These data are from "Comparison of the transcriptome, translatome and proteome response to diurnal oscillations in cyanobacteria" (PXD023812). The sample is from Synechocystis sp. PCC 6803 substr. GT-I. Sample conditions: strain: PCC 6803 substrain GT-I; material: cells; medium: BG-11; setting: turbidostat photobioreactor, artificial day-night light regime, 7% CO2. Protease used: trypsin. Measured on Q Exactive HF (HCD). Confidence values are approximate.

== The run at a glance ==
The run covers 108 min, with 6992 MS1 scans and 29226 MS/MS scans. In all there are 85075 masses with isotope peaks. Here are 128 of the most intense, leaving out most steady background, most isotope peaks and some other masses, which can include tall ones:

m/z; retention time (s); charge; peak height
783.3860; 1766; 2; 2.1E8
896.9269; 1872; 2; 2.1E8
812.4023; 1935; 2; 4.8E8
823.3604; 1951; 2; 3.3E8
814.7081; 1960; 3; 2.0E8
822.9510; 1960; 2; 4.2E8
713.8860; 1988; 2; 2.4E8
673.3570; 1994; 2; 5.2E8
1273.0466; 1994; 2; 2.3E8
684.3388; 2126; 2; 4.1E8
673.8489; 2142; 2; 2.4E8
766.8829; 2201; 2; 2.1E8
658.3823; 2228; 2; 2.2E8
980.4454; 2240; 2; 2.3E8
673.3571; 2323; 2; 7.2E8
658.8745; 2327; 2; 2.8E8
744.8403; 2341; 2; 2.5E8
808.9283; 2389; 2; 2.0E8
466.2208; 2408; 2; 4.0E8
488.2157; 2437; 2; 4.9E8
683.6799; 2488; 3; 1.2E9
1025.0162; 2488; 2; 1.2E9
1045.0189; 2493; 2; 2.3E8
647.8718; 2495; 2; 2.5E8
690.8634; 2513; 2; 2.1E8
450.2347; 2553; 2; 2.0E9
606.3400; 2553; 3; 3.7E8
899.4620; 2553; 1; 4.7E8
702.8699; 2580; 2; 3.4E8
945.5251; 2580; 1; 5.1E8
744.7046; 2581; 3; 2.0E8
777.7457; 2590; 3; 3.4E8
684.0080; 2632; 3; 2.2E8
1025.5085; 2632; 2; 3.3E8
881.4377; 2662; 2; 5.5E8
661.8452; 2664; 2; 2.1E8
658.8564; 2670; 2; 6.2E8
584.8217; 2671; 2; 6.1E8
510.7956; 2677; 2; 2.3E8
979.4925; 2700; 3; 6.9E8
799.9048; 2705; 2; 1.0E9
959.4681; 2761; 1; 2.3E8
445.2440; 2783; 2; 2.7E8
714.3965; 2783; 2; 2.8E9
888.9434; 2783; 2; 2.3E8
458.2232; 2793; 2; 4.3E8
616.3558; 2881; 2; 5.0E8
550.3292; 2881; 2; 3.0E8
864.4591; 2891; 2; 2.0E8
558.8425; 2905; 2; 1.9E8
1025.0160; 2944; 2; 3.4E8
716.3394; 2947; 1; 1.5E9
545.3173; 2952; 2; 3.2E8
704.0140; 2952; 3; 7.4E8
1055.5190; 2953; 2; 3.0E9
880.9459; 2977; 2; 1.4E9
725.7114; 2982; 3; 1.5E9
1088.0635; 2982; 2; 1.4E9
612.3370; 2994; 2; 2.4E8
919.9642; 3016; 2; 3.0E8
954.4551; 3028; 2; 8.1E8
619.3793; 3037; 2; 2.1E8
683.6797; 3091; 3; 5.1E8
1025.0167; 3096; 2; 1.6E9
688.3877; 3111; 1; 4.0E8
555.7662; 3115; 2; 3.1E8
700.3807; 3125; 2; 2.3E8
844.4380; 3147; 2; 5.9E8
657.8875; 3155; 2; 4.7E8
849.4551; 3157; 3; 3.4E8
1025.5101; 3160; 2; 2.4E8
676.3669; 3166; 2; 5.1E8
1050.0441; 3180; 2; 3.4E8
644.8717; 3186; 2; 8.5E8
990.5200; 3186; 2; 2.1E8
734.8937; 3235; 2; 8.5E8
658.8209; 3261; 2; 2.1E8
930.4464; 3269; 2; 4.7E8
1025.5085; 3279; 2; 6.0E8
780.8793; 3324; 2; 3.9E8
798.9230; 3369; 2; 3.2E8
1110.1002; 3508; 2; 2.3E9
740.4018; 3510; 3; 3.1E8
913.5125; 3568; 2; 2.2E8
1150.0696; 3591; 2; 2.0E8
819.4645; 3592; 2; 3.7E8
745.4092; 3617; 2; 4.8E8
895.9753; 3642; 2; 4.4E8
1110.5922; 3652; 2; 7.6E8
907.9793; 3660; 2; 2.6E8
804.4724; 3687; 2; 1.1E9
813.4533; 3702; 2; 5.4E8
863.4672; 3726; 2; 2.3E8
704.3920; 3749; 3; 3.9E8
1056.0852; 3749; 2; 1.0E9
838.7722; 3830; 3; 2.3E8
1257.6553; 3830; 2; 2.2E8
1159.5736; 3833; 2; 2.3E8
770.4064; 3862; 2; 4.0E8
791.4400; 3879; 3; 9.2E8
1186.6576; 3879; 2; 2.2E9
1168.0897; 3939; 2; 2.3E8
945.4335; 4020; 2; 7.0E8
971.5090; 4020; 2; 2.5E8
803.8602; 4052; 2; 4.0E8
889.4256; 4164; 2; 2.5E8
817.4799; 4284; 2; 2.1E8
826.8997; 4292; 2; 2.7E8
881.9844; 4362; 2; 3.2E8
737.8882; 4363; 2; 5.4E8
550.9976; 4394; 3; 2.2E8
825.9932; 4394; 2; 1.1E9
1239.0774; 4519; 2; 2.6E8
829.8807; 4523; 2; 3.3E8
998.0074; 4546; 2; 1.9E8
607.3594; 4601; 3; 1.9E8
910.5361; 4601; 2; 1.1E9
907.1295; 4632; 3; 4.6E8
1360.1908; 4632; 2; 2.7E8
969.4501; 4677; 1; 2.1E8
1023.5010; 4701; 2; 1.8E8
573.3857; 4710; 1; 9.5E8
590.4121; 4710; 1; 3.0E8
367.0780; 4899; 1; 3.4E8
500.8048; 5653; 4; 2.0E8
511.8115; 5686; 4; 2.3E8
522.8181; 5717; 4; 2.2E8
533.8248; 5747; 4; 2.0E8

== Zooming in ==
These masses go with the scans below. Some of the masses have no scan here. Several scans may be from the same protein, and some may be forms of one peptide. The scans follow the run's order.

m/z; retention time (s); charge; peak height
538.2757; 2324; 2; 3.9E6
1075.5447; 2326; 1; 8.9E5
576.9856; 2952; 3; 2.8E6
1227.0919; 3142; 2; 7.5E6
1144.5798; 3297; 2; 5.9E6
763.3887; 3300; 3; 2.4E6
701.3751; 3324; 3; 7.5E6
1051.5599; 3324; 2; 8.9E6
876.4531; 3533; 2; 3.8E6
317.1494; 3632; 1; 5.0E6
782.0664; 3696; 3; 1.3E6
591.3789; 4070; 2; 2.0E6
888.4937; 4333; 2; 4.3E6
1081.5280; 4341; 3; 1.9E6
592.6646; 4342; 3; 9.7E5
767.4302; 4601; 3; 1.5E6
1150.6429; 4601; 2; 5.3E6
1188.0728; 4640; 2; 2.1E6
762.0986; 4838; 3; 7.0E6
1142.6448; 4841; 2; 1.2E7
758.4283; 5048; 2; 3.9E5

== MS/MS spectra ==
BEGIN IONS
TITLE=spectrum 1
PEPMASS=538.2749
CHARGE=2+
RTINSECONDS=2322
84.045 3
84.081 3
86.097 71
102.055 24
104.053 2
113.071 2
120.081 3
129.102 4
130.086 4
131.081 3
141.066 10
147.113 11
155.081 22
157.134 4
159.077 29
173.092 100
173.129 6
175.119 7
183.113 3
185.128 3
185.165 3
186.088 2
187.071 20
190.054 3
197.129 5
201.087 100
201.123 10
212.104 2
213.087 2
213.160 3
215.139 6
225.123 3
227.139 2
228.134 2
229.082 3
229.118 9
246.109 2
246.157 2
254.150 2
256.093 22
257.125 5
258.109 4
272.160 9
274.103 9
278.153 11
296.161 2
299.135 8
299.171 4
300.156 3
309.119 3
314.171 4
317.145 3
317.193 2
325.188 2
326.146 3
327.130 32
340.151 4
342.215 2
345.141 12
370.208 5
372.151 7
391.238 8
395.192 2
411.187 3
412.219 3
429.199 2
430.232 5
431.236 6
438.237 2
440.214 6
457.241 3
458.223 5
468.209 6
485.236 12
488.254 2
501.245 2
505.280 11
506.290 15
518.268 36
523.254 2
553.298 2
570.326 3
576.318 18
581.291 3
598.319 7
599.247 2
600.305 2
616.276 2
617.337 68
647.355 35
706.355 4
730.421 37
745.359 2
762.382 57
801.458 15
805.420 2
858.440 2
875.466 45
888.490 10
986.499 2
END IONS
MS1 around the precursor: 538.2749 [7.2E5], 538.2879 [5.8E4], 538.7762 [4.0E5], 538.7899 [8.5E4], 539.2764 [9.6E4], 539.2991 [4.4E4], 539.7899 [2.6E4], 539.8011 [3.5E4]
Identified fragments: 147.113 is y1 | 278.153 is y2 | 391.238 is y3 | 505.280 is y4 | 576.318 is y5 | 647.355 is y6 | 762.382 is y7 | 875.466 is y8 | 438.237 is y8^2 | 201.087 is b2 | 314.171 is b3 | 429.199 is b4 | 129.102 is y1-H2O | 130.086 is y1-NH3 | 488.254 is y4-NH3 | 745.359 is y7-NH3 | 858.440 is y8-NH3 | 986.499 is y9-H2O | 296.161 is b3-H2O | 411.187 is b4-H2O | 173.092 is a2 | 159.077 is int(DA-CO) | 186.088 is int(AN) | 187.071 is int(DA) | 201.123 is int(LD-CO) | 228.134 is int(NL) | 229.118 is int(LD) | 257.125 is int(AAN) | 258.109 is int(DAA) | 299.171 is int(ANL) | 300.156 is int(LDA) | 370.208 is int(AANL) | 372.151 is int(DAAN) | 84.045 is immonium E-H2O | 84.081 is immonium K-NH3 | 86.097 is immonium L/I | 102.055 is immonium E | 104.053 is immonium M
Likeliest peptide: AELDAANLMK
Certainty: 0.99
Protein: Ribose-5-phosphate isomerase A (rpiA, Q55766)

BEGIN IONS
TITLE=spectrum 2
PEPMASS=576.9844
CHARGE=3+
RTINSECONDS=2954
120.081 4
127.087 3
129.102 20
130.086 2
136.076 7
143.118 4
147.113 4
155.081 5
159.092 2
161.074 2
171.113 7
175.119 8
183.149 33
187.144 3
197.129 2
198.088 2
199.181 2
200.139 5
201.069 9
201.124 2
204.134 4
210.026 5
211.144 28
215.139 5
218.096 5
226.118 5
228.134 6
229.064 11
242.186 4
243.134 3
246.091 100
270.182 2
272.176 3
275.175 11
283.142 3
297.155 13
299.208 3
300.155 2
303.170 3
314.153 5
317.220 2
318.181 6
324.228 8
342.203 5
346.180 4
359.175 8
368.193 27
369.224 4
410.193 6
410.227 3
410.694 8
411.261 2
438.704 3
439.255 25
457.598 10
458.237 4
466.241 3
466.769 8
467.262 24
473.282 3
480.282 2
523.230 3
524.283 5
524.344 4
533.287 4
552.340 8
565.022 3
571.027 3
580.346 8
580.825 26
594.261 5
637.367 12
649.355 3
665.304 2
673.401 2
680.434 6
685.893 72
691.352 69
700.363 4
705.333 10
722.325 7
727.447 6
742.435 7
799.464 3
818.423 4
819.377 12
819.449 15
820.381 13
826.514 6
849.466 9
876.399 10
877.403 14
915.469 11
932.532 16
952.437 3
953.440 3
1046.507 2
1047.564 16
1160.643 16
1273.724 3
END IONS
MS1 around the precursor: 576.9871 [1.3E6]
Identified fragments: 175.119 is y1 | 466.241 is y3 | 691.352 is y5 | 346.180 is y5^2 | 819.449 is y6 | 410.227 is y6^2 | 932.532 is y7 | 466.769 is y7^2 | 1047.564 is y8 | 524.283 is y8^2 | 1160.643 is y9 | 580.825 is y9^2 | 1273.724 is y10 | 637.367 is y10^2 | 685.893 is y11^2 | 457.598 is y11^3 | 742.435 is y12^2 | 799.464 is y13^2 | 246.091 is b2 | 359.175 is b3 | 229.064 is b2-NH3 | 218.096 is a2 | 183.149 is int(IP-CO) | 200.139 is int(NI-CO) | 211.144 is int(IP) | 226.118 is int(PQ) | 228.134 is int(NI) | 242.186 is int(LK) | 324.228 is int(IPI) | 342.203 is int(ILD) | 439.255 is int(PILD) | 552.340 is int(PILDL) | 680.434 is int(PILDLK) | 136.076 is immonium Y
Likeliest peptide: MNIPILDLKPQYQR
Certainty: 0.99
Protein: Pleiotropic regulatory protein (degT, P74668)

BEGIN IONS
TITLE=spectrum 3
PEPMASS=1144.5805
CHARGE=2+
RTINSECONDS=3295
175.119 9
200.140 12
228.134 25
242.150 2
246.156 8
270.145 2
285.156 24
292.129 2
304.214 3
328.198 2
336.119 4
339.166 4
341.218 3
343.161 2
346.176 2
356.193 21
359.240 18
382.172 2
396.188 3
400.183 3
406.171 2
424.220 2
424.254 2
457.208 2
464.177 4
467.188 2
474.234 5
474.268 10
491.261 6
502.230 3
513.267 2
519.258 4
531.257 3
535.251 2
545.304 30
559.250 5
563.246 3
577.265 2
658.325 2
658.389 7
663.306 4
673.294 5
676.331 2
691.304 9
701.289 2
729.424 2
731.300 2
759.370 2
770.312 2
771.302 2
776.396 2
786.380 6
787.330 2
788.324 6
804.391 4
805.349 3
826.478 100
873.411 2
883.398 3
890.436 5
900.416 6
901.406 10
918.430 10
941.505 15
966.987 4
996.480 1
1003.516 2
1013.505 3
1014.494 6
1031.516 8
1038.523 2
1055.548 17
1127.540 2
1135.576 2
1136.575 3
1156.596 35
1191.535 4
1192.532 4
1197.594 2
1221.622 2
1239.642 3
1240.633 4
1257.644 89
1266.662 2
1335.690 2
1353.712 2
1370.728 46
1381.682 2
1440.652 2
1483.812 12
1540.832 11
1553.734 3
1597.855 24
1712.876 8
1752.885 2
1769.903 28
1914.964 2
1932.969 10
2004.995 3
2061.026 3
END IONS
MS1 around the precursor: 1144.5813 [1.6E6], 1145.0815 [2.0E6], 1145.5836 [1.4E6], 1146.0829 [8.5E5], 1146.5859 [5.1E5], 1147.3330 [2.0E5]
Identified fragments: 175.119 is y1 | 246.156 is y2 | 359.240 is y3 | 474.268 is y4 | 545.304 is y5 | 658.389 is y6 | 729.424 is y7 | 826.478 is y8 | 941.505 is y9 | 1055.548 is y10 | 1156.596 is y11 | 1257.644 is y12 | 1370.728 is y13 | 1483.812 is y14 | 1540.832 is y15 | 1597.855 is y16 | 1712.876 is y17 | 1769.903 is y18 | 1932.969 is y19 | 966.987 is y19^2 | 2061.026 is y21 | 228.134 is b2 | 285.156 is b3 | 356.193 is b4 | 519.258 is b5 | 691.304 is b7 | 805.349 is b9 | 918.430 is b10 | 1031.516 is b11 | 1038.523 is y10-NH3 | 1239.642 is y12-H2O | 1353.712 is y13-NH3 | 1752.885 is y18-NH3 | 1914.964 is y19-H2O | 339.166 is b4-NH3 | 502.230 is b5-NH3 | 559.250 is b6-NH3 | 673.294 is b7-H2O | 731.300 is b8-NH3 | 787.330 is b9-H2O | 788.324 is b9-NH3 | 900.416 is b10-H2O | 901.406 is b10-NH3 | 1013.505 is b11-H2O | 1014.494 is b11-NH3 | 200.140 is a2 | 328.198 is a4 | 491.261 is a5 | 663.306 is a7 | 890.436 is a10 | 1003.516 is a11 | 1135.576 is p-H2O^2 | 242.150 is int(LGA) | 292.129 is int(GAY) | 336.119 is int(YGD) | 341.218 is int(GGLI) | 343.161 is int(DGGL)
Likeliest peptide: NLGAYGDGGLITTNDPAIADLAR
Certainty: 0.99
Protein: Pleiotropic regulatory protein (degT, P74668)

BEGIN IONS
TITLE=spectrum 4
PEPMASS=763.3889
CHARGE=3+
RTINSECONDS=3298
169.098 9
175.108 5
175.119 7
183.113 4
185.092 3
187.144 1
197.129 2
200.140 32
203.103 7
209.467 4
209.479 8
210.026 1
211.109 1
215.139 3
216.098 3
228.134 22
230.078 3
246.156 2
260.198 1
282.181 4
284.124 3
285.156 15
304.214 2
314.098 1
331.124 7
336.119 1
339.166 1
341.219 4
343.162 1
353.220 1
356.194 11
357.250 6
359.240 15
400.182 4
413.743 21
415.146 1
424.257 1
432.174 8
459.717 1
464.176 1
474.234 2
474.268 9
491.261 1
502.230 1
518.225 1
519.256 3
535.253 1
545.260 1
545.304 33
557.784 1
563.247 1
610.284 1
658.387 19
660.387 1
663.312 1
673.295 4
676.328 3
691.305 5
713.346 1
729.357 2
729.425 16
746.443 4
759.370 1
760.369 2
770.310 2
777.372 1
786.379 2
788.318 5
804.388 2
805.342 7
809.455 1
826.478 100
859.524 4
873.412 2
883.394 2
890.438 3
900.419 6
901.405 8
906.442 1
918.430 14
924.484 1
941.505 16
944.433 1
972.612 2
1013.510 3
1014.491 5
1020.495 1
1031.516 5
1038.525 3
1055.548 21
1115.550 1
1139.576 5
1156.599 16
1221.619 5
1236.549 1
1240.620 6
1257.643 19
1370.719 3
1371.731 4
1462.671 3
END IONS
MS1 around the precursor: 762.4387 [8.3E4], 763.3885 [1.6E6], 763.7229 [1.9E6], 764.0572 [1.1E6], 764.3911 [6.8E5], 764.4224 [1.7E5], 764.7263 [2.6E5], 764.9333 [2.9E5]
The same neutral mass as scan 3, in a different charge state and at about the same time. The peaks in common include that scan's y6, y7, y8, y9, y10, y11, y12 and y13.
Identified fragments: 175.119 is y1 | 246.156 is y2 | 359.240 is y3 | 474.268 is y4 | 545.304 is y5 | 658.387 is y6 | 729.425 is y7 | 826.478 is y8 | 413.743 is y8^2 | 941.505 is y9 | 1055.548 is y10 | 1156.599 is y11 | 1257.643 is y12 | 1370.719 is y13 | 228.134 is b2 | 285.156 is b3 | 356.194 is b4 | 519.256 is b5 | 691.305 is b7 | 805.342 is b9 | 918.430 is b10 | 1031.516 is b11 | 1462.671 is b15 | 809.455 is y8-NH3 | 924.484 is y9-NH3 | 1038.525 is y10-NH3 | 1139.576 is y11-NH3 | 1240.620 is y12-NH3 | 211.109 is b2-NH3 | 339.166 is b4-NH3 | 502.230 is b5-NH3 | 673.295 is b7-H2O | 788.318 is b9-NH3 | 900.419 is b10-H2O | 901.405 is b10-NH3 | 1013.510 is b11-H2O | 1014.491 is b11-NH3 | 200.140 is a2 | 491.261 is a5 | 663.312 is a7 | 890.438 is a10 | 169.098 is int(PA) | 175.108 is int(TT-CO) | 185.092 is int(TT-H2O) | 187.144 is int(IT-CO) | 197.129 is int(IT-H2O) | 203.103 is int(TT) | 215.139 is int(IT) | 216.098 is int(TN) | 230.078 is int(ND) | 282.181 is int(PAI) | 284.124 is int(DPA) | 331.124 is int(TND) | 336.119 is int(YGD) | 341.219 is int(GGLI) | 343.162 is int(DGGL) | 353.220 is int(PAIA) | 432.174 is int(TTND) | 1371.731 is y13 isotope
Likeliest peptide: NLGAYGDGGLITTNDPAIADLAR
Certainty: 0.99
Protein: Pleiotropic regulatory protein (degT, P74668)

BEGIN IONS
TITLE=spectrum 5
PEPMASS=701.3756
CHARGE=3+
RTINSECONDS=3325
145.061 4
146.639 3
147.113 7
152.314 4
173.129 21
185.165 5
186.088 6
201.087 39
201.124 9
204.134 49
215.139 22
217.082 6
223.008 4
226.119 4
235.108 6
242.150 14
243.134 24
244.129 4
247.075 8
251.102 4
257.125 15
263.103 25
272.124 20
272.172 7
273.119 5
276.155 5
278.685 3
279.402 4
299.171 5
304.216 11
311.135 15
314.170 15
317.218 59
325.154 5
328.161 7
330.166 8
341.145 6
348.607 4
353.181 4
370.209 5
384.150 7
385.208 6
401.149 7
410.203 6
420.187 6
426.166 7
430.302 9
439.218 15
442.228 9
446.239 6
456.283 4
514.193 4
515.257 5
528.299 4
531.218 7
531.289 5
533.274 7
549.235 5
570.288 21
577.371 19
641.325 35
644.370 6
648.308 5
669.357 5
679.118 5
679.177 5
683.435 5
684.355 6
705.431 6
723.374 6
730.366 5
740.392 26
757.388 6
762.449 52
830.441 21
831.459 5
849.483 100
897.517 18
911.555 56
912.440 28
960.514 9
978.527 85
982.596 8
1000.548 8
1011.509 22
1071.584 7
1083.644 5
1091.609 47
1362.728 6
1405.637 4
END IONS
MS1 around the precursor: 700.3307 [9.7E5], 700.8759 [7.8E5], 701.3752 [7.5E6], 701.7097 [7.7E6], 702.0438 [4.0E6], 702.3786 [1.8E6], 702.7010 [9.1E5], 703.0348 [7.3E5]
Identified fragments: 147.113 is y1 | 204.134 is y2 | 317.218 is y3 | 430.302 is y4 | 577.371 is y5 | 705.431 is y6 | 762.449 is y7 | 849.483 is y8 | 978.527 is y9 | 1091.609 is y10 | 1362.728 is y13 | 201.087 is b2 | 314.170 is b3 | 442.228 is b4 | 570.288 is b5 | 641.325 is b6 | 740.392 is b7 | 912.440 is b9 | 1011.509 is b10 | 960.514 is y9-H2O | 723.374 is b7-NH3 | 145.061 is int(SG) | 186.088 is int(GQ) | 215.139 is int(EI-CO) | 217.082 is int(ES) | 242.150 is int(IQ) | 243.134 is int(EI) | 257.125 is int(QQ) | 272.124 is int(VN(deam)G) | 273.119 is int(SGQ) | 299.171 is int(QAV) | 328.161 is int(QQA) | 330.166 is int(LES) | 370.209 is int(IQQ) | 385.208 is int(N(deam)GVL) | 420.187 is int(SGQF) | 446.239 is int(GQFI)
Likeliest peptide: AEIQQAVN(deam)GVLESGQFILGK
Certainty: 0.98
Protein: Pleiotropic regulatory protein (degT, P74668)

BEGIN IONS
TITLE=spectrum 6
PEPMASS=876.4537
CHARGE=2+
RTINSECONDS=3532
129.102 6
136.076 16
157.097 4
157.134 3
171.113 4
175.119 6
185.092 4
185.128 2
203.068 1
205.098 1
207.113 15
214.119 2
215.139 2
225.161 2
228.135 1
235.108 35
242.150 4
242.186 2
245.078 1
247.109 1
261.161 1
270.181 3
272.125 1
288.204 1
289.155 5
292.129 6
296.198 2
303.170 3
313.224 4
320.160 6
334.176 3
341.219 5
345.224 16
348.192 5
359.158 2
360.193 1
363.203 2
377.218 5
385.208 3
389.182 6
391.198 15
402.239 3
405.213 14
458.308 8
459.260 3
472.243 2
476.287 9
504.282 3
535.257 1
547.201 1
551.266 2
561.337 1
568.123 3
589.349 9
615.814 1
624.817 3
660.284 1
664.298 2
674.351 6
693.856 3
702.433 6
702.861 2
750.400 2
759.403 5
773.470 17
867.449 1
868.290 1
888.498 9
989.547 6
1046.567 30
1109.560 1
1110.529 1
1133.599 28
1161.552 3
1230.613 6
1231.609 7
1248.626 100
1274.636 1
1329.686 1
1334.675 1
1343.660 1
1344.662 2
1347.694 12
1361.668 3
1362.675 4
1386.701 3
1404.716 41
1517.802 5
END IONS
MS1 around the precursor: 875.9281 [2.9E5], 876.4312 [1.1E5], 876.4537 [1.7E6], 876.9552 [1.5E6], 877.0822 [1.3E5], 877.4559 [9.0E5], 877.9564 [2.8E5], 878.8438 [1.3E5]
Identified fragments: 175.119 is y1 | 288.204 is y2 | 345.224 is y3 | 458.308 is y4 | 589.349 is y5 | 702.433 is y6 | 773.470 is y7 | 888.498 is y8 | 989.547 is y9 | 1046.567 is y10 | 1133.599 is y11 | 1248.626 is y12 | 624.817 is y12^2 | 1347.694 is y13 | 674.351 is y13^2 | 1404.716 is y14 | 702.861 is y14^2 | 1517.802 is y15 | 759.403 is y15^2 | 235.108 is b2 | 348.192 is b3 | 405.213 is b4 | 504.282 is b5 | 1230.613 is y12-H2O | 1231.609 is y12-NH3 | 615.814 is y12-H2O^2 | 1329.686 is y13-H2O | 1386.701 is y14-H2O | 693.856 is y14-H2O^2 | 750.400 is y15-H2O^2 | 207.113 is a2 | 377.218 is a4 | 476.287 is a5 | 867.449 is p-H2O^2 | 129.102 is int(GV-CO) | 157.097 is int(GV) | 157.134 is int(AI-CO) | 171.113 is int(IG) | 185.128 is int(AI) | 203.068 is int(N(deam)S) | 242.150 is int(AIG) | 270.181 is int(IGV) | 272.125 is int(GVN(deam)) | 341.219 is int(AIGV) | 359.158 is int(GVN(deam)S) | 385.208 is int(IGVN(deam)) | 136.076 is immonium Y
Likeliest peptide: YAIGVN(deam)SGTDALMIGLR
Certainty: 0.99
Protein: Pleiotropic regulatory protein (degT, P74668)

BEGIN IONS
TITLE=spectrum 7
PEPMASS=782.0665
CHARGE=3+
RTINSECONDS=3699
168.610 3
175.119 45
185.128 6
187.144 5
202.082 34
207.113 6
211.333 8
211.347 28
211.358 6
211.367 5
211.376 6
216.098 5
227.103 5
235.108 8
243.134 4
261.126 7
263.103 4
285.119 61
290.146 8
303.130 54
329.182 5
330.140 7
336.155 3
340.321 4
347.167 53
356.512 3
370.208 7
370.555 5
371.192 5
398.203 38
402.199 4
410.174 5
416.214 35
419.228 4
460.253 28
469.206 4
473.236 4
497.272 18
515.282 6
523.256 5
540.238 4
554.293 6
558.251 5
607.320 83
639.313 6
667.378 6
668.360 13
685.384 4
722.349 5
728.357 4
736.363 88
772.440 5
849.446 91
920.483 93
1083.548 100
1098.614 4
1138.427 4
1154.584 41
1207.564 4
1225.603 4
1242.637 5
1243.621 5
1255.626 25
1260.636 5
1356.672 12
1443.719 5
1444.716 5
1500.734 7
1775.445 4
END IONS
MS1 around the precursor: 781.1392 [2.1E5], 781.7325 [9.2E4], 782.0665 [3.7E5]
Identified fragments: 175.119 is y1 | 290.146 is y2 | 347.167 is y3 | 460.253 is y4 | 607.320 is y5 | 736.363 is y6 | 849.446 is y7 | 920.483 is y8 | 1083.548 is y9 | 1154.584 is y10 | 1255.626 is y11 | 1356.672 is y12 | 1443.719 is y13 | 1500.734 is y14 | 202.082 is b2 | 303.130 is b3 | 416.214 is b4 | 515.282 is b5 | 685.384 is b7 | 1260.636 is b14 | 330.140 is y3-NH3 | 285.119 is b3-H2O | 398.203 is b4-H2O | 497.272 is b5-H2O | 554.293 is b6-H2O | 667.378 is b7-H2O | 668.360 is b7-NH3 | 1242.637 is b14-H2O | 1243.621 is b14-NH3 | 185.128 is int(AL) | 207.113 is int(AY-CO) | 216.098 is int(NT) | 235.108 is int(AY) | 243.134 is int(LE) | 329.182 is int(NTI) | 336.155 is int(TAY) | 419.228 is int(AYAL) | 1444.716 is y13 isotope
Likeliest peptide: SNTIVGLGTGSTTAYALEFIGDR isolated at M+1
Certainty: 0.99
Protein: Ribose-5-phosphate isomerase A (rpiA, Q55766)

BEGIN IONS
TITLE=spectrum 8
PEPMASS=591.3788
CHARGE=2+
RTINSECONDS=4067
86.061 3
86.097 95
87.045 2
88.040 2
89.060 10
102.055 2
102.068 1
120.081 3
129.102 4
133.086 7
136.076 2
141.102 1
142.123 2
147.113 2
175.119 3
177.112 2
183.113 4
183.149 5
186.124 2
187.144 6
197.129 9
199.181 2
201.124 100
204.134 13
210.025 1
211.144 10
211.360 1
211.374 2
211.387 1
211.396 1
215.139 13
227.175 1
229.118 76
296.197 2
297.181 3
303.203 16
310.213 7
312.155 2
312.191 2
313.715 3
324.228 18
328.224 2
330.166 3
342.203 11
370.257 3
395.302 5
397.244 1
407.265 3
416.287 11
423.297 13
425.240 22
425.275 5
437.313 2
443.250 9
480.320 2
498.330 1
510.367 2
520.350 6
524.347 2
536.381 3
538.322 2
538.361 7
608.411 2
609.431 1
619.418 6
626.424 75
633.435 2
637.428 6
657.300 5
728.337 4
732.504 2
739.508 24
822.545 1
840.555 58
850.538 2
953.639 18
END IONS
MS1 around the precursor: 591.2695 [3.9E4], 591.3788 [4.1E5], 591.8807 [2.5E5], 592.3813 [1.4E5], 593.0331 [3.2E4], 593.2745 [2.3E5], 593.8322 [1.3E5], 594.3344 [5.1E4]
Identified fragments: 147.113 is y1 | 204.134 is y2 | 303.203 is y3 | 416.287 is y4 | 626.424 is y6 | 313.715 is y6^2 | 739.508 is y7 | 370.257 is y7^2 | 840.555 is y8 | 953.639 is y9 | 229.118 is b2 | 342.203 is b3 | 443.250 is b4 | 129.102 is y1-H2O | 186.124 is y2-H2O | 822.545 is y8-H2O | 425.240 is b4-H2O | 538.322 is b5-H2O | 88.040 is a1 | 201.124 is a2 | 183.149 is int(LP-CO) | 187.144 is int(IT-CO) | 197.129 is int(IT-H2O) | 199.181 is int(LI-CO) | 211.144 is int(LP) | 215.139 is int(IT) | 227.175 is int(LI) | 310.213 is int(LIT-H2O) | 312.191 is int(TLP) | 324.228 is int(LPL) | 328.224 is int(LIT) | 423.297 is int(PLLV) | 425.275 is int(ITLP) | 437.313 is int(LPLL) | 480.320 is int(PLLVG) | 86.097 is immonium L/I
Likeliest peptide: DLITLPLLVGK
Certainty: 0.99
Protein: Slr0930 protein (slr0930, Q55502)

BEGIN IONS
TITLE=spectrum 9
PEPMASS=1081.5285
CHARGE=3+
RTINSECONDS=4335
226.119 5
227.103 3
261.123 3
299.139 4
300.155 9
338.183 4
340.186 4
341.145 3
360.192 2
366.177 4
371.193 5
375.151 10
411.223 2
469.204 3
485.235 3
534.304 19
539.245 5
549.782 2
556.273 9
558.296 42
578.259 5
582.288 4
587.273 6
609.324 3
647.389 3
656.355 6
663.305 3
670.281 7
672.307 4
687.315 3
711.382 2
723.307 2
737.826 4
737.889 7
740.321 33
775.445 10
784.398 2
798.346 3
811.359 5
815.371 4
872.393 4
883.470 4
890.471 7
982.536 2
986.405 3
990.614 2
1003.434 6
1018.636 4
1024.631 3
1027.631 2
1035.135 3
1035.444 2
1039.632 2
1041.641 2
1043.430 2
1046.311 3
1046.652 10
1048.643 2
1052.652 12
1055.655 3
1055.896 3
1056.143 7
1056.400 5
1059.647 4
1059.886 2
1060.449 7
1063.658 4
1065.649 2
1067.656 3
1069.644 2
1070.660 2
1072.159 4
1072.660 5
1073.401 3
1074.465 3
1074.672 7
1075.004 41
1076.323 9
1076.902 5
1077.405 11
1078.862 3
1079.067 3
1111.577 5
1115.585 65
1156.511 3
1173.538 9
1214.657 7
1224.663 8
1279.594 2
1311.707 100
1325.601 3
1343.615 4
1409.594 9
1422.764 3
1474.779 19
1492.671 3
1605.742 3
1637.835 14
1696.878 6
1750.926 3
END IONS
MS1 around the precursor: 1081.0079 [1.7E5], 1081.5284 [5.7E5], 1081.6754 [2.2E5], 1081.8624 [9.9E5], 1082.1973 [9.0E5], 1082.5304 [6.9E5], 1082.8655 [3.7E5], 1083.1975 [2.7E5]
Identified fragments: 338.183 is y2 | 534.304 is y4 | 647.389 is y5 | 775.445 is y6 | 890.471 is y7 | 1115.585 is y9 | 558.296 is y9^2 | 1214.657 is y10 | 1311.707 is y11 | 656.355 is y11^2 | 1474.779 is y12 | 737.889 is y12^2 | 1637.835 is y13 | 1750.926 is y14 | 300.155 is b3 | 371.193 is b4 | 485.235 is b5 | 556.273 is b6 | 687.315 is b7 | 815.371 is b8 | 872.393 is b9 | 1003.434 is b10 | 1060.449 is b11 | 1173.538 is b12 | 1492.671 is b15 | 1605.742 is b16 | 549.782 is y9-NH3^2 | 1111.577 is y19-H2O^2 | 539.245 is b6-NH3 | 670.281 is b7-NH3 | 798.346 is b8-NH3 | 986.405 is b10-NH3 | 1043.430 is b11-NH3 | 1156.511 is b12-NH3 | 1343.615 is b14-H2O | 226.119 is int(PQ) | 261.123 is int(YP) | 341.145 is int(PQD) | 360.192 is int(YPV) | 469.204 is int(PQDQ) | 582.288 is int(PQDQL)
Likeliest peptide: DALANAMQGMGISTMIYYPVPQDQLPVYR
Certainty: 0.99
Protein: Pleiotropic regulatory protein (degT, P74668)

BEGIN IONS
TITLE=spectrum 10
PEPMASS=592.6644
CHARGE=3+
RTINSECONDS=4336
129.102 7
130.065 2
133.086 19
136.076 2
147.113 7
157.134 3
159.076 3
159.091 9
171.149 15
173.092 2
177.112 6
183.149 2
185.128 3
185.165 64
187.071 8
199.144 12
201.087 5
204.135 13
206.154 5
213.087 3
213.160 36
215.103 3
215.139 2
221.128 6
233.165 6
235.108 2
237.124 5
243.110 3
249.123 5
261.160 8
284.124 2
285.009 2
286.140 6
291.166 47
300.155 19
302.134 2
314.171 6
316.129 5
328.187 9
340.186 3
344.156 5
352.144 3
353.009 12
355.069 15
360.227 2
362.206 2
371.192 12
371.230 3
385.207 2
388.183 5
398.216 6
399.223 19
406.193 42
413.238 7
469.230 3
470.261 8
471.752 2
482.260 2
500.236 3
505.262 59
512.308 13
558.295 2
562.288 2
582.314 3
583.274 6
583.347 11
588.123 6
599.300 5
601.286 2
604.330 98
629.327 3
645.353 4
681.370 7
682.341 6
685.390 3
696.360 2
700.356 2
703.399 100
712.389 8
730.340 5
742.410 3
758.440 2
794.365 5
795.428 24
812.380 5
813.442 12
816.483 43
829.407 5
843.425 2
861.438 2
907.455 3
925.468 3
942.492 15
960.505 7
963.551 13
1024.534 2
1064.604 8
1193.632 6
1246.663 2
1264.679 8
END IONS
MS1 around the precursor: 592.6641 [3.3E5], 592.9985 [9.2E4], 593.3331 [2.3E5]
Identified fragments: 147.113 is y1 | 204.135 is y2 | 291.166 is y3 | 406.193 is y4 | 505.262 is y5 | 604.330 is y6 | 703.399 is y7 | 816.483 is y8 | 963.551 is y9 | 1064.604 is y10 | 1193.632 is y11 | 1264.679 is y12 | 213.160 is b2 | 328.187 is b3 | 399.223 is b4 | 512.308 is b5 | 583.347 is b6 | 712.389 is b7 | 813.442 is b8 | 960.505 is b9 | 129.102 is y1-H2O | 388.183 is y4-H2O | 685.390 is y7-H2O | 1246.663 is y12-H2O | 795.428 is b8-H2O | 942.492 is b9-H2O | 185.165 is a2 | 371.230 is a4 | 157.134 is int(AL-CO) | 159.076 is int(DA-CO) | 171.149 is int(VV-CO) | 173.092 is int(AE-CO) | 185.128 is int(AL) | 187.071 is int(DA) | 199.144 is int(VV) | 201.087 is int(AE) | 215.103 is int(VD) | 221.128 is int(TF-CO) | 233.165 is int(FL-CO) | 249.123 is int(TF) | 261.160 is int(FL) | 284.124 is int(AET-H2O) | 286.140 is int(VDA) | 300.155 is int(DAL) | 302.134 is int(AET) | 314.171 is int(LAE) | 360.227 is int(FLV) | 362.206 is int(TFL) | 371.192 is int(DALA) | 385.207 is int(ALAE) | 413.238 is int(VVVD)
Likeliest peptide: IVDALAETFLVVVDSGK
Certainty: 0.99
Protein: Ribose-5-phosphate isomerase A (rpiA, Q55766)

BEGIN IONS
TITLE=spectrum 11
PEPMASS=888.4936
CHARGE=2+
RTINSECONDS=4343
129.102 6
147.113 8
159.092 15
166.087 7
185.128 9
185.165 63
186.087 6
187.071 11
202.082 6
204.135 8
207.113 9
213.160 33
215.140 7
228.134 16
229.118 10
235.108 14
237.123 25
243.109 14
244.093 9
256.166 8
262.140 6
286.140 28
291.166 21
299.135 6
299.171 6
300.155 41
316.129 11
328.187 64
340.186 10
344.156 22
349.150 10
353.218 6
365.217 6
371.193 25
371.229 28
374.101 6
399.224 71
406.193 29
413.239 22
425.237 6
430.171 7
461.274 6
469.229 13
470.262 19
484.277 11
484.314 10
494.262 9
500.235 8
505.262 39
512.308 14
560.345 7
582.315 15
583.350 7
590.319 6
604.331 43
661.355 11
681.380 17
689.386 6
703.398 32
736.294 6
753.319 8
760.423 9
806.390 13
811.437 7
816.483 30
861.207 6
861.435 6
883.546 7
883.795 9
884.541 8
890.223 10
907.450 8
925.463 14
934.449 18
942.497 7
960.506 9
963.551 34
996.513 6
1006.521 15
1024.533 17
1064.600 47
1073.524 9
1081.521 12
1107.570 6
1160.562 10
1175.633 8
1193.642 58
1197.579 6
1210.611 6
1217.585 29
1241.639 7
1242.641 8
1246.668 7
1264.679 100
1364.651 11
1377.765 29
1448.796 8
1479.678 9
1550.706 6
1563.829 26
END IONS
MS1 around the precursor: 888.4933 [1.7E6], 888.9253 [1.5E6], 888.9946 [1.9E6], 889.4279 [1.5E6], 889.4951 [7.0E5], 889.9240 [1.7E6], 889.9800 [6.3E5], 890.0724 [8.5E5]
Same neutral mass as scan 10, in a different charge state and at about the same time. The peaks in common include scan 10's y5, y6, y7, y8, y9, y10, y11 and y12.
Identified fragments: 147.113 is y1 | 204.135 is y2 | 291.166 is y3 | 406.193 is y4 | 505.262 is y5 | 604.331 is y6 | 703.398 is y7 | 816.483 is y8 | 963.551 is y9 | 1064.600 is y10 | 1193.642 is y11 | 1264.679 is y12 | 1377.765 is y13 | 689.386 is y13^2 | 1448.796 is y14 | 1563.829 is y15 | 213.160 is b2 | 328.187 is b3 | 399.224 is b4 | 512.308 is b5 | 583.350 is b6 | 960.506 is b9 | 129.102 is y1-H2O | 1175.633 is y11-H2O | 1246.668 is y12-H2O | 942.497 is b9-H2O | 185.165 is a2 | 371.229 is a4 | 484.314 is a5 | 185.128 is int(AL) | 187.071 is int(DA) | 256.166 is int(ALA) | 286.140 is int(VDA) | 300.155 is int(DAL) | 371.193 is int(DALA) | 413.239 is int(VVVD) | 461.274 is int(TFLV)
Likeliest peptide: IVDALAETFLVVVDSGK
Certainty: 0.99
Protein: Ribose-5-phosphate isomerase A (rpiA, Q55766)
Another precursor seems to contribute: INADFGSFDAFVEAFK, charge 2, m/z 889.43; its peaks: 228.134 is b2 | 299.171 is b3 | 365.217 is y3 | 494.262 is y4 | 811.437 is y7 | 1073.524 is y9 | 1160.562 is y10 | 1217.585 is y11 | 1364.651 is y12 | 1479.678 is y13

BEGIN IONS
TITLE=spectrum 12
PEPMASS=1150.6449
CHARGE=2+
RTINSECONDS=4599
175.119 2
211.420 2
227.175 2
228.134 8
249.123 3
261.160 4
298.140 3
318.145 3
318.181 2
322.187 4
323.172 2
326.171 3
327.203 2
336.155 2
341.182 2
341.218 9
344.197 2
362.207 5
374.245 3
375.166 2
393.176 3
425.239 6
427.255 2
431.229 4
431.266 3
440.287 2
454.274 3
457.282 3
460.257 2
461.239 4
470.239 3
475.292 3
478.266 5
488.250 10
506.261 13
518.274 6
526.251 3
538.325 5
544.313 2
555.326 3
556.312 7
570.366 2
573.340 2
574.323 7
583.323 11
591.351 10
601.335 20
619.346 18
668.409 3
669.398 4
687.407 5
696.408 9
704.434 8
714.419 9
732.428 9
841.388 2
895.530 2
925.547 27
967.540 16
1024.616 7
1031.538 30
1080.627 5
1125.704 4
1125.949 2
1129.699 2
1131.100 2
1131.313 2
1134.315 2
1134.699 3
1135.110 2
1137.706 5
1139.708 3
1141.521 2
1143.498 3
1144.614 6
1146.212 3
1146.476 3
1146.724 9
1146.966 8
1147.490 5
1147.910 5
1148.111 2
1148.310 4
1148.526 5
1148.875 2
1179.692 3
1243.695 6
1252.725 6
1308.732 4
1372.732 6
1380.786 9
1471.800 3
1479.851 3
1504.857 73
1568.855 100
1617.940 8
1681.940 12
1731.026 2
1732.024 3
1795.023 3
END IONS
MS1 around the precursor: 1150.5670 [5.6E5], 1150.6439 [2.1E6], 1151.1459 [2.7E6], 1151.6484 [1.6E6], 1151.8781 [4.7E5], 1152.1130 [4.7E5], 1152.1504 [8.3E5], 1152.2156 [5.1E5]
Identified fragments: 175.119 is y1 | 518.274 is y4 | 1031.538 is y9 | 1144.614 is y10 | 1243.695 is y11 | 1372.732 is y12 | 1471.800 is y13 | 1795.023 is y16 | 506.261 is b5 | 619.346 is b6 | 732.428 is b7 | 1568.855 is b15 | 1681.940 is b16 | 454.274 is y4-CH4SO | 555.326 is y5-CH4SO | 668.409 is y6-CH4SO | 967.540 is y9-CH4SO | 1080.627 is y10-CH4SO | 1179.692 is y11-CH4SO | 1308.732 is y12-CH4SO | 1504.857 is y14-CH4SO | 1617.940 is y15-CH4SO | 1731.026 is y16-CH4SO | 341.182 is b4-H2O | 488.250 is b5-H2O | 601.335 is b6-H2O | 714.419 is b7-H2O | 478.266 is a5 | 591.351 is a6 | 704.434 is a7 | 318.145 is int(STF-H2O) | 326.171 is int(PVE) | 336.155 is int(STF) | 344.197 is int(TFL-H2O) | 362.207 is int(TFL) | 374.245 is int(FLL) | 393.176 is int(GSTF) | 425.239 is int(PVEV) | 475.292 is int(TFLL) | 538.325 is int(PVEVI) | 1732.024 is y16-CH4SO isotope
Likeliest peptide: LGSTFLLPVEVIPMALTPVM(ox)R
Certainty: 0.95
Protein: Ribose-5-phosphate isomerase A (rpiA, Q55766)

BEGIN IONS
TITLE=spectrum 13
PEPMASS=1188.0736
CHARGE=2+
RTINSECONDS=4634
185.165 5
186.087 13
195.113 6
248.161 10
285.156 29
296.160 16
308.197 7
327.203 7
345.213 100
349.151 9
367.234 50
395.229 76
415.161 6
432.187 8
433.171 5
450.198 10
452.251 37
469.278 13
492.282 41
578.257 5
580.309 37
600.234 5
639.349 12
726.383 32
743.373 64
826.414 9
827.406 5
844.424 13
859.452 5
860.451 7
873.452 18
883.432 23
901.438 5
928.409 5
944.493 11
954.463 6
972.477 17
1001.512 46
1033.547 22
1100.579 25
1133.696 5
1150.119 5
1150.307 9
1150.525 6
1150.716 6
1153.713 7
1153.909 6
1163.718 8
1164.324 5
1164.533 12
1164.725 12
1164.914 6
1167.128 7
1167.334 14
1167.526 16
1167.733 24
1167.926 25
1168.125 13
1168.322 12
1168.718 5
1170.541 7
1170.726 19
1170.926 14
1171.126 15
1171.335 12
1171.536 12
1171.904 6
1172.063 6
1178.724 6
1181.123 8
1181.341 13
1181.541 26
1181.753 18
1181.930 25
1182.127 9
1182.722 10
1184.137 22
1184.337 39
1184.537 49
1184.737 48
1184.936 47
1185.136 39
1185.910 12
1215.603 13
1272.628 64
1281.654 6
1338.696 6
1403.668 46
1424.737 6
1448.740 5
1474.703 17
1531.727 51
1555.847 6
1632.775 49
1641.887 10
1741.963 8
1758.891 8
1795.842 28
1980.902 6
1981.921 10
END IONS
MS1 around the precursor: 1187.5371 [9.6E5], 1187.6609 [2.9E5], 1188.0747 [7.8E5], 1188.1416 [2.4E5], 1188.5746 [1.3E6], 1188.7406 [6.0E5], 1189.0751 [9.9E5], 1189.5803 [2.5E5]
Identified fragments: 248.161 is y2 | 345.213 is y3 | 492.282 is y4 | 639.349 is y5 | 726.383 is y6 | 873.452 is y7 | 944.493 is y8 | 1001.512 is y9 | 1100.579 is y10 | 1215.603 is y11 | 1272.628 is y12 | 1403.668 is y13 | 1474.703 is y14 | 1531.727 is y15 | 1632.775 is y16 | 1795.842 is y17 | 1980.902 is y19 | 296.160 is b3 | 395.229 is b4 | 452.251 is b5 | 580.309 is b6 | 743.373 is b7 | 844.424 is b8 | 901.438 is b9 | 972.477 is b10 | 327.203 is y3-H2O | 826.414 is b8-H2O | 883.432 is b9-H2O | 954.463 is b10-H2O | 367.234 is a4 | 186.087 is int(GQ) | 285.156 is int(VGQ) | 349.151 is int(GQY) | 450.198 is int(GQYT) | 1981.921 is y19 isotope
Likeliest peptide: (pyro)-QALVGQYTGAMGDVGAFSFFPTK
Certainty: 0.99
Protein: Pleiotropic regulatory protein (degT, P74668)

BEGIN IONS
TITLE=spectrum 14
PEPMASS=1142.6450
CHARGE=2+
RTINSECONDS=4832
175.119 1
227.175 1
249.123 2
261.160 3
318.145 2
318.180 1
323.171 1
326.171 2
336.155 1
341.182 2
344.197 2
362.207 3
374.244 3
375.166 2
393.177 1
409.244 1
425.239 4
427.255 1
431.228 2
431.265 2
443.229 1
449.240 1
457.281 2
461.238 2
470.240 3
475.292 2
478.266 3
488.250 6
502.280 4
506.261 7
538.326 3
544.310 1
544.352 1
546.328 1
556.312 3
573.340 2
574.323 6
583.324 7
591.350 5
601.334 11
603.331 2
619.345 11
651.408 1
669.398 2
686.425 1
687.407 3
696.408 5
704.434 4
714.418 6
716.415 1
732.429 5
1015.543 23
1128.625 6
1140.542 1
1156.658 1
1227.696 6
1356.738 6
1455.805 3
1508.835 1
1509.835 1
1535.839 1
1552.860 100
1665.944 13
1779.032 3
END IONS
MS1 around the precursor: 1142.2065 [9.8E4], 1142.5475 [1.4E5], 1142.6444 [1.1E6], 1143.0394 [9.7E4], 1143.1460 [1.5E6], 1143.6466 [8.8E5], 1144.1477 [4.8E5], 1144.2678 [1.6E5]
Compared with scan 12, this peptide measures about 16.00 Da lighter. The peaks in common include that scan's b5, b6, b7 and y1. Moved by the same mass: scan 12's y4 to 502.280, y9 to 1015.543, y10 to 1128.625, y11 to 1227.696, y12 to 1356.738.
Identified fragments: 175.119 is y1 | 502.280 is y4 | 603.331 is y5 | 716.415 is y6 | 1015.543 is y9 | 1128.625 is y10 | 1227.696 is y11 | 1356.738 is y12 | 1455.805 is y13 | 1552.860 is y14 | 1665.944 is y15 | 1779.032 is y16 | 506.261 is b5 | 619.345 is b6 | 732.429 is b7 | 1156.658 is b11 | 1535.839 is y14-NH3 | 341.182 is b4-H2O | 488.250 is b5-H2O | 601.334 is b6-H2O | 714.418 is b7-H2O | 478.266 is a5 | 591.350 is a6 | 704.434 is a7 | 227.175 is int(LL) | 249.123 is int(TF) | 261.160 is int(FL) | 318.145 is int(STF-H2O) | 326.171 is int(PVE) | 336.155 is int(STF) | 344.197 is int(TFL-H2O) | 362.207 is int(TFL) | 374.244 is int(FLL) | 393.177 is int(GSTF) | 425.239 is int(PVEV) | 449.240 is int(STFL) | 475.292 is int(TFLL) | 538.326 is int(PVEVI)
Likeliest peptide: LGSTFLLPVEVIPMALTPVMR
Certainty: 0.99
Protein: Ribose-5-phosphate isomerase A (rpiA, Q55766)

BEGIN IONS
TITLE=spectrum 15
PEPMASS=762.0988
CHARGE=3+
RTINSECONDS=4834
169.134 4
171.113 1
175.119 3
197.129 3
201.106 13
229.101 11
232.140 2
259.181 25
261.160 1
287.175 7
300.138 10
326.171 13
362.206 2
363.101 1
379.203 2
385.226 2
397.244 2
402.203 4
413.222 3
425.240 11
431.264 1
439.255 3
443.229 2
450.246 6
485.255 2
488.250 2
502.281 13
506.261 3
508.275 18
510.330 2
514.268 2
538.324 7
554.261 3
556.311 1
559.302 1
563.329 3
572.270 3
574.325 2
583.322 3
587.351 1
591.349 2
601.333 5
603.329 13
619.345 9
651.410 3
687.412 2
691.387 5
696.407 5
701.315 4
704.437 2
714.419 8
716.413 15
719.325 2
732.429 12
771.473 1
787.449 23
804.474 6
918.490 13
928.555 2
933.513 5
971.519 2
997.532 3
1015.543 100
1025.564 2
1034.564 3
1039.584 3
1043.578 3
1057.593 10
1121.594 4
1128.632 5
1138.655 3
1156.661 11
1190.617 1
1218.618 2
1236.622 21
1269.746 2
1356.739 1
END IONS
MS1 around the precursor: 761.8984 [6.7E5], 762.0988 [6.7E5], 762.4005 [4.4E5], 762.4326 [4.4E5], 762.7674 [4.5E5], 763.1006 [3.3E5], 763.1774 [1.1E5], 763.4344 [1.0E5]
The same neutral mass as scan 14, at another charge and at about the same time. The peaks in common include that scan's b11, y1, y4, y5, y6, y9, y10 and y12.
Identified fragments: 175.119 is y1 | 502.281 is y4 | 603.329 is y5 | 716.413 is y6 | 787.449 is y7 | 918.490 is y8 | 1015.543 is y9 | 508.275 is y9^2 | 1128.632 is y10 | 1356.739 is y12 | 171.113 is b2 | 506.261 is b5 | 619.345 is b6 | 732.429 is b7 | 928.555 is b9 | 1057.593 is b10 | 1156.661 is b11 | 1269.746 is b12 | 485.255 is y4-NH3 | 385.226 is y7-H2O^2 | 997.532 is y9-H2O | 488.250 is b5-H2O | 601.333 is b6-H2O | 714.419 is b7-H2O | 1039.584 is b10-H2O | 1138.655 is b11-H2O | 591.349 is a6 | 704.437 is a7 | 169.134 is int(PV-CO) | 197.129 is int(PV) | 201.106 is int(PM-CO) | 229.101 is int(PM) | 261.160 is int(FL) | 300.138 is int(PMA) | 326.171 is int(PVE) | 362.206 is int(TFL) | 413.222 is int(IPMA) | 425.240 is int(PVEV) | 439.255 is int(LPVE) | 514.268 is int(PMALT) | 538.324 is int(PVEVI)
Likeliest peptide: LGSTFLLPVEVIPMALTPVMR
Certainty: 0.99
Protein: Ribose-5-phosphate isomerase A (rpiA, Q55766)

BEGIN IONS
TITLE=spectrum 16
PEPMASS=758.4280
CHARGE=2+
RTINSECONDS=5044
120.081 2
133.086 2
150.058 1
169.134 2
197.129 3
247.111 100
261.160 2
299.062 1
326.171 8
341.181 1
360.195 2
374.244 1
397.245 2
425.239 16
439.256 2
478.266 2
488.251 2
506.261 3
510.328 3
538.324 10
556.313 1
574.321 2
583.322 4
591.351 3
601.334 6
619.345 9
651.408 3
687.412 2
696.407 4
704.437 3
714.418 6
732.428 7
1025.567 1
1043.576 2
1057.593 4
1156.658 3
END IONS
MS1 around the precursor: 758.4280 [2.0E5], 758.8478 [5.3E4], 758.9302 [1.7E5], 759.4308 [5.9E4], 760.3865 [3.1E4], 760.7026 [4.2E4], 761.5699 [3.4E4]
Relative to scan 15, this peptide measures about 768.43 Da lighter. Recurring here: that scan's b5, b6, b7, b10 and b11. Moved by the same mass: that scan's y8 to 150.058 (y1 here), y9 to 247.111 (y2 here), y10 to 360.195 (y3 here).
Identified fragments: 150.058 is y1 | 247.111 is y2 | 360.195 is y3 | 506.261 is b5 | 619.345 is b6 | 732.428 is b7 | 1057.593 is b10 | 1156.658 is b11 | 341.181 is b4-H2O | 488.251 is b5-H2O | 601.334 is b6-H2O | 714.418 is b7-H2O | 478.266 is a5 | 591.351 is a6 | 704.437 is a7 | 169.134 is int(PV-CO) | 197.129 is int(PV) | 261.160 is int(FL) | 326.171 is int(PVE) | 374.244 is int(FLL) | 425.239 is int(PVEV) | 439.256 is int(LPVE) | 538.324 is int(PVEVI) | 120.081 is immonium F
Likeliest peptide: LGSTFLLPVEVIPM
Certainty: 0.99
Protein: Ribose-5-phosphate isomerase A (rpiA, Q55766)

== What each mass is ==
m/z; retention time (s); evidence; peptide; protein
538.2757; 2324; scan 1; AELDAANLMK; rpiA
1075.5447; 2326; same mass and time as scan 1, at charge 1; AELDAANLMK; rpiA
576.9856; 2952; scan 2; MNIPILDLKPQYQR; degT
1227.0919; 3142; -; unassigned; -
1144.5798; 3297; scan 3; NLGAYGDGGLITTNDPAIADLAR; degT
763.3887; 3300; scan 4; NLGAYGDGGLITTNDPAIADLAR; degT
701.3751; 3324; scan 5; AEIQQAVN(deam)GVLESGQFILGK; degT
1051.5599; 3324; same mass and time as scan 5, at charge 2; AEIQQAVN(deam)GVLESGQFILGK; degT
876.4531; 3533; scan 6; YAIGVN(deam)SGTDALMIGLR; degT
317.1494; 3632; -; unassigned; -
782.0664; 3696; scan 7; SNTIVGLGTGSTTAYALEFIGDR isolated at M+1; rpiA
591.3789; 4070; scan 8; DLITLPLLVGK; Slr0930 protein (Q55502)
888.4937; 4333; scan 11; IVDALAETFLVVVDSGK; rpiA
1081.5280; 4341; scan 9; DALANAMQGMGISTMIYYPVPQDQLPVYR; degT
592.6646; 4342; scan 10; IVDALAETFLVVVDSGK; rpiA
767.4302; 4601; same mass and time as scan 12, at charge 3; LGSTFLLPVEVIPMALTPVM(ox)R; rpiA
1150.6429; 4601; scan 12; LGSTFLLPVEVIPMALTPVM(ox)R; rpiA
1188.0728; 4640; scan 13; (pyro)-QALVGQYTGAMGDVGAFSFFPTK; degT
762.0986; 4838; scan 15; LGSTFLLPVEVIPMALTPVMR; rpiA
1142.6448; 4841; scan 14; LGSTFLLPVEVIPMALTPVMR; rpiA
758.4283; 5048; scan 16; LGSTFLLPVEVIPM; rpiA

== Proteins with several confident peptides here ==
- Scans 1, 7, 10, 11, 12, 14, 15 and 16: 5 peptides of Ribose-5-phosphate isomerase A (rpiA, Q55766). These scans cover residues 2-11, 24-46, 113-129 and 134-154 of its 235 residues.
- Scans 2, 3, 4, 5, 6, 9 and 13: 6 peptides of Pleiotropic regulatory protein (degT, P74668). These scans cover residues 1-14, 17-36, 53-69, 183-228 and 313-341 of its 385 residues.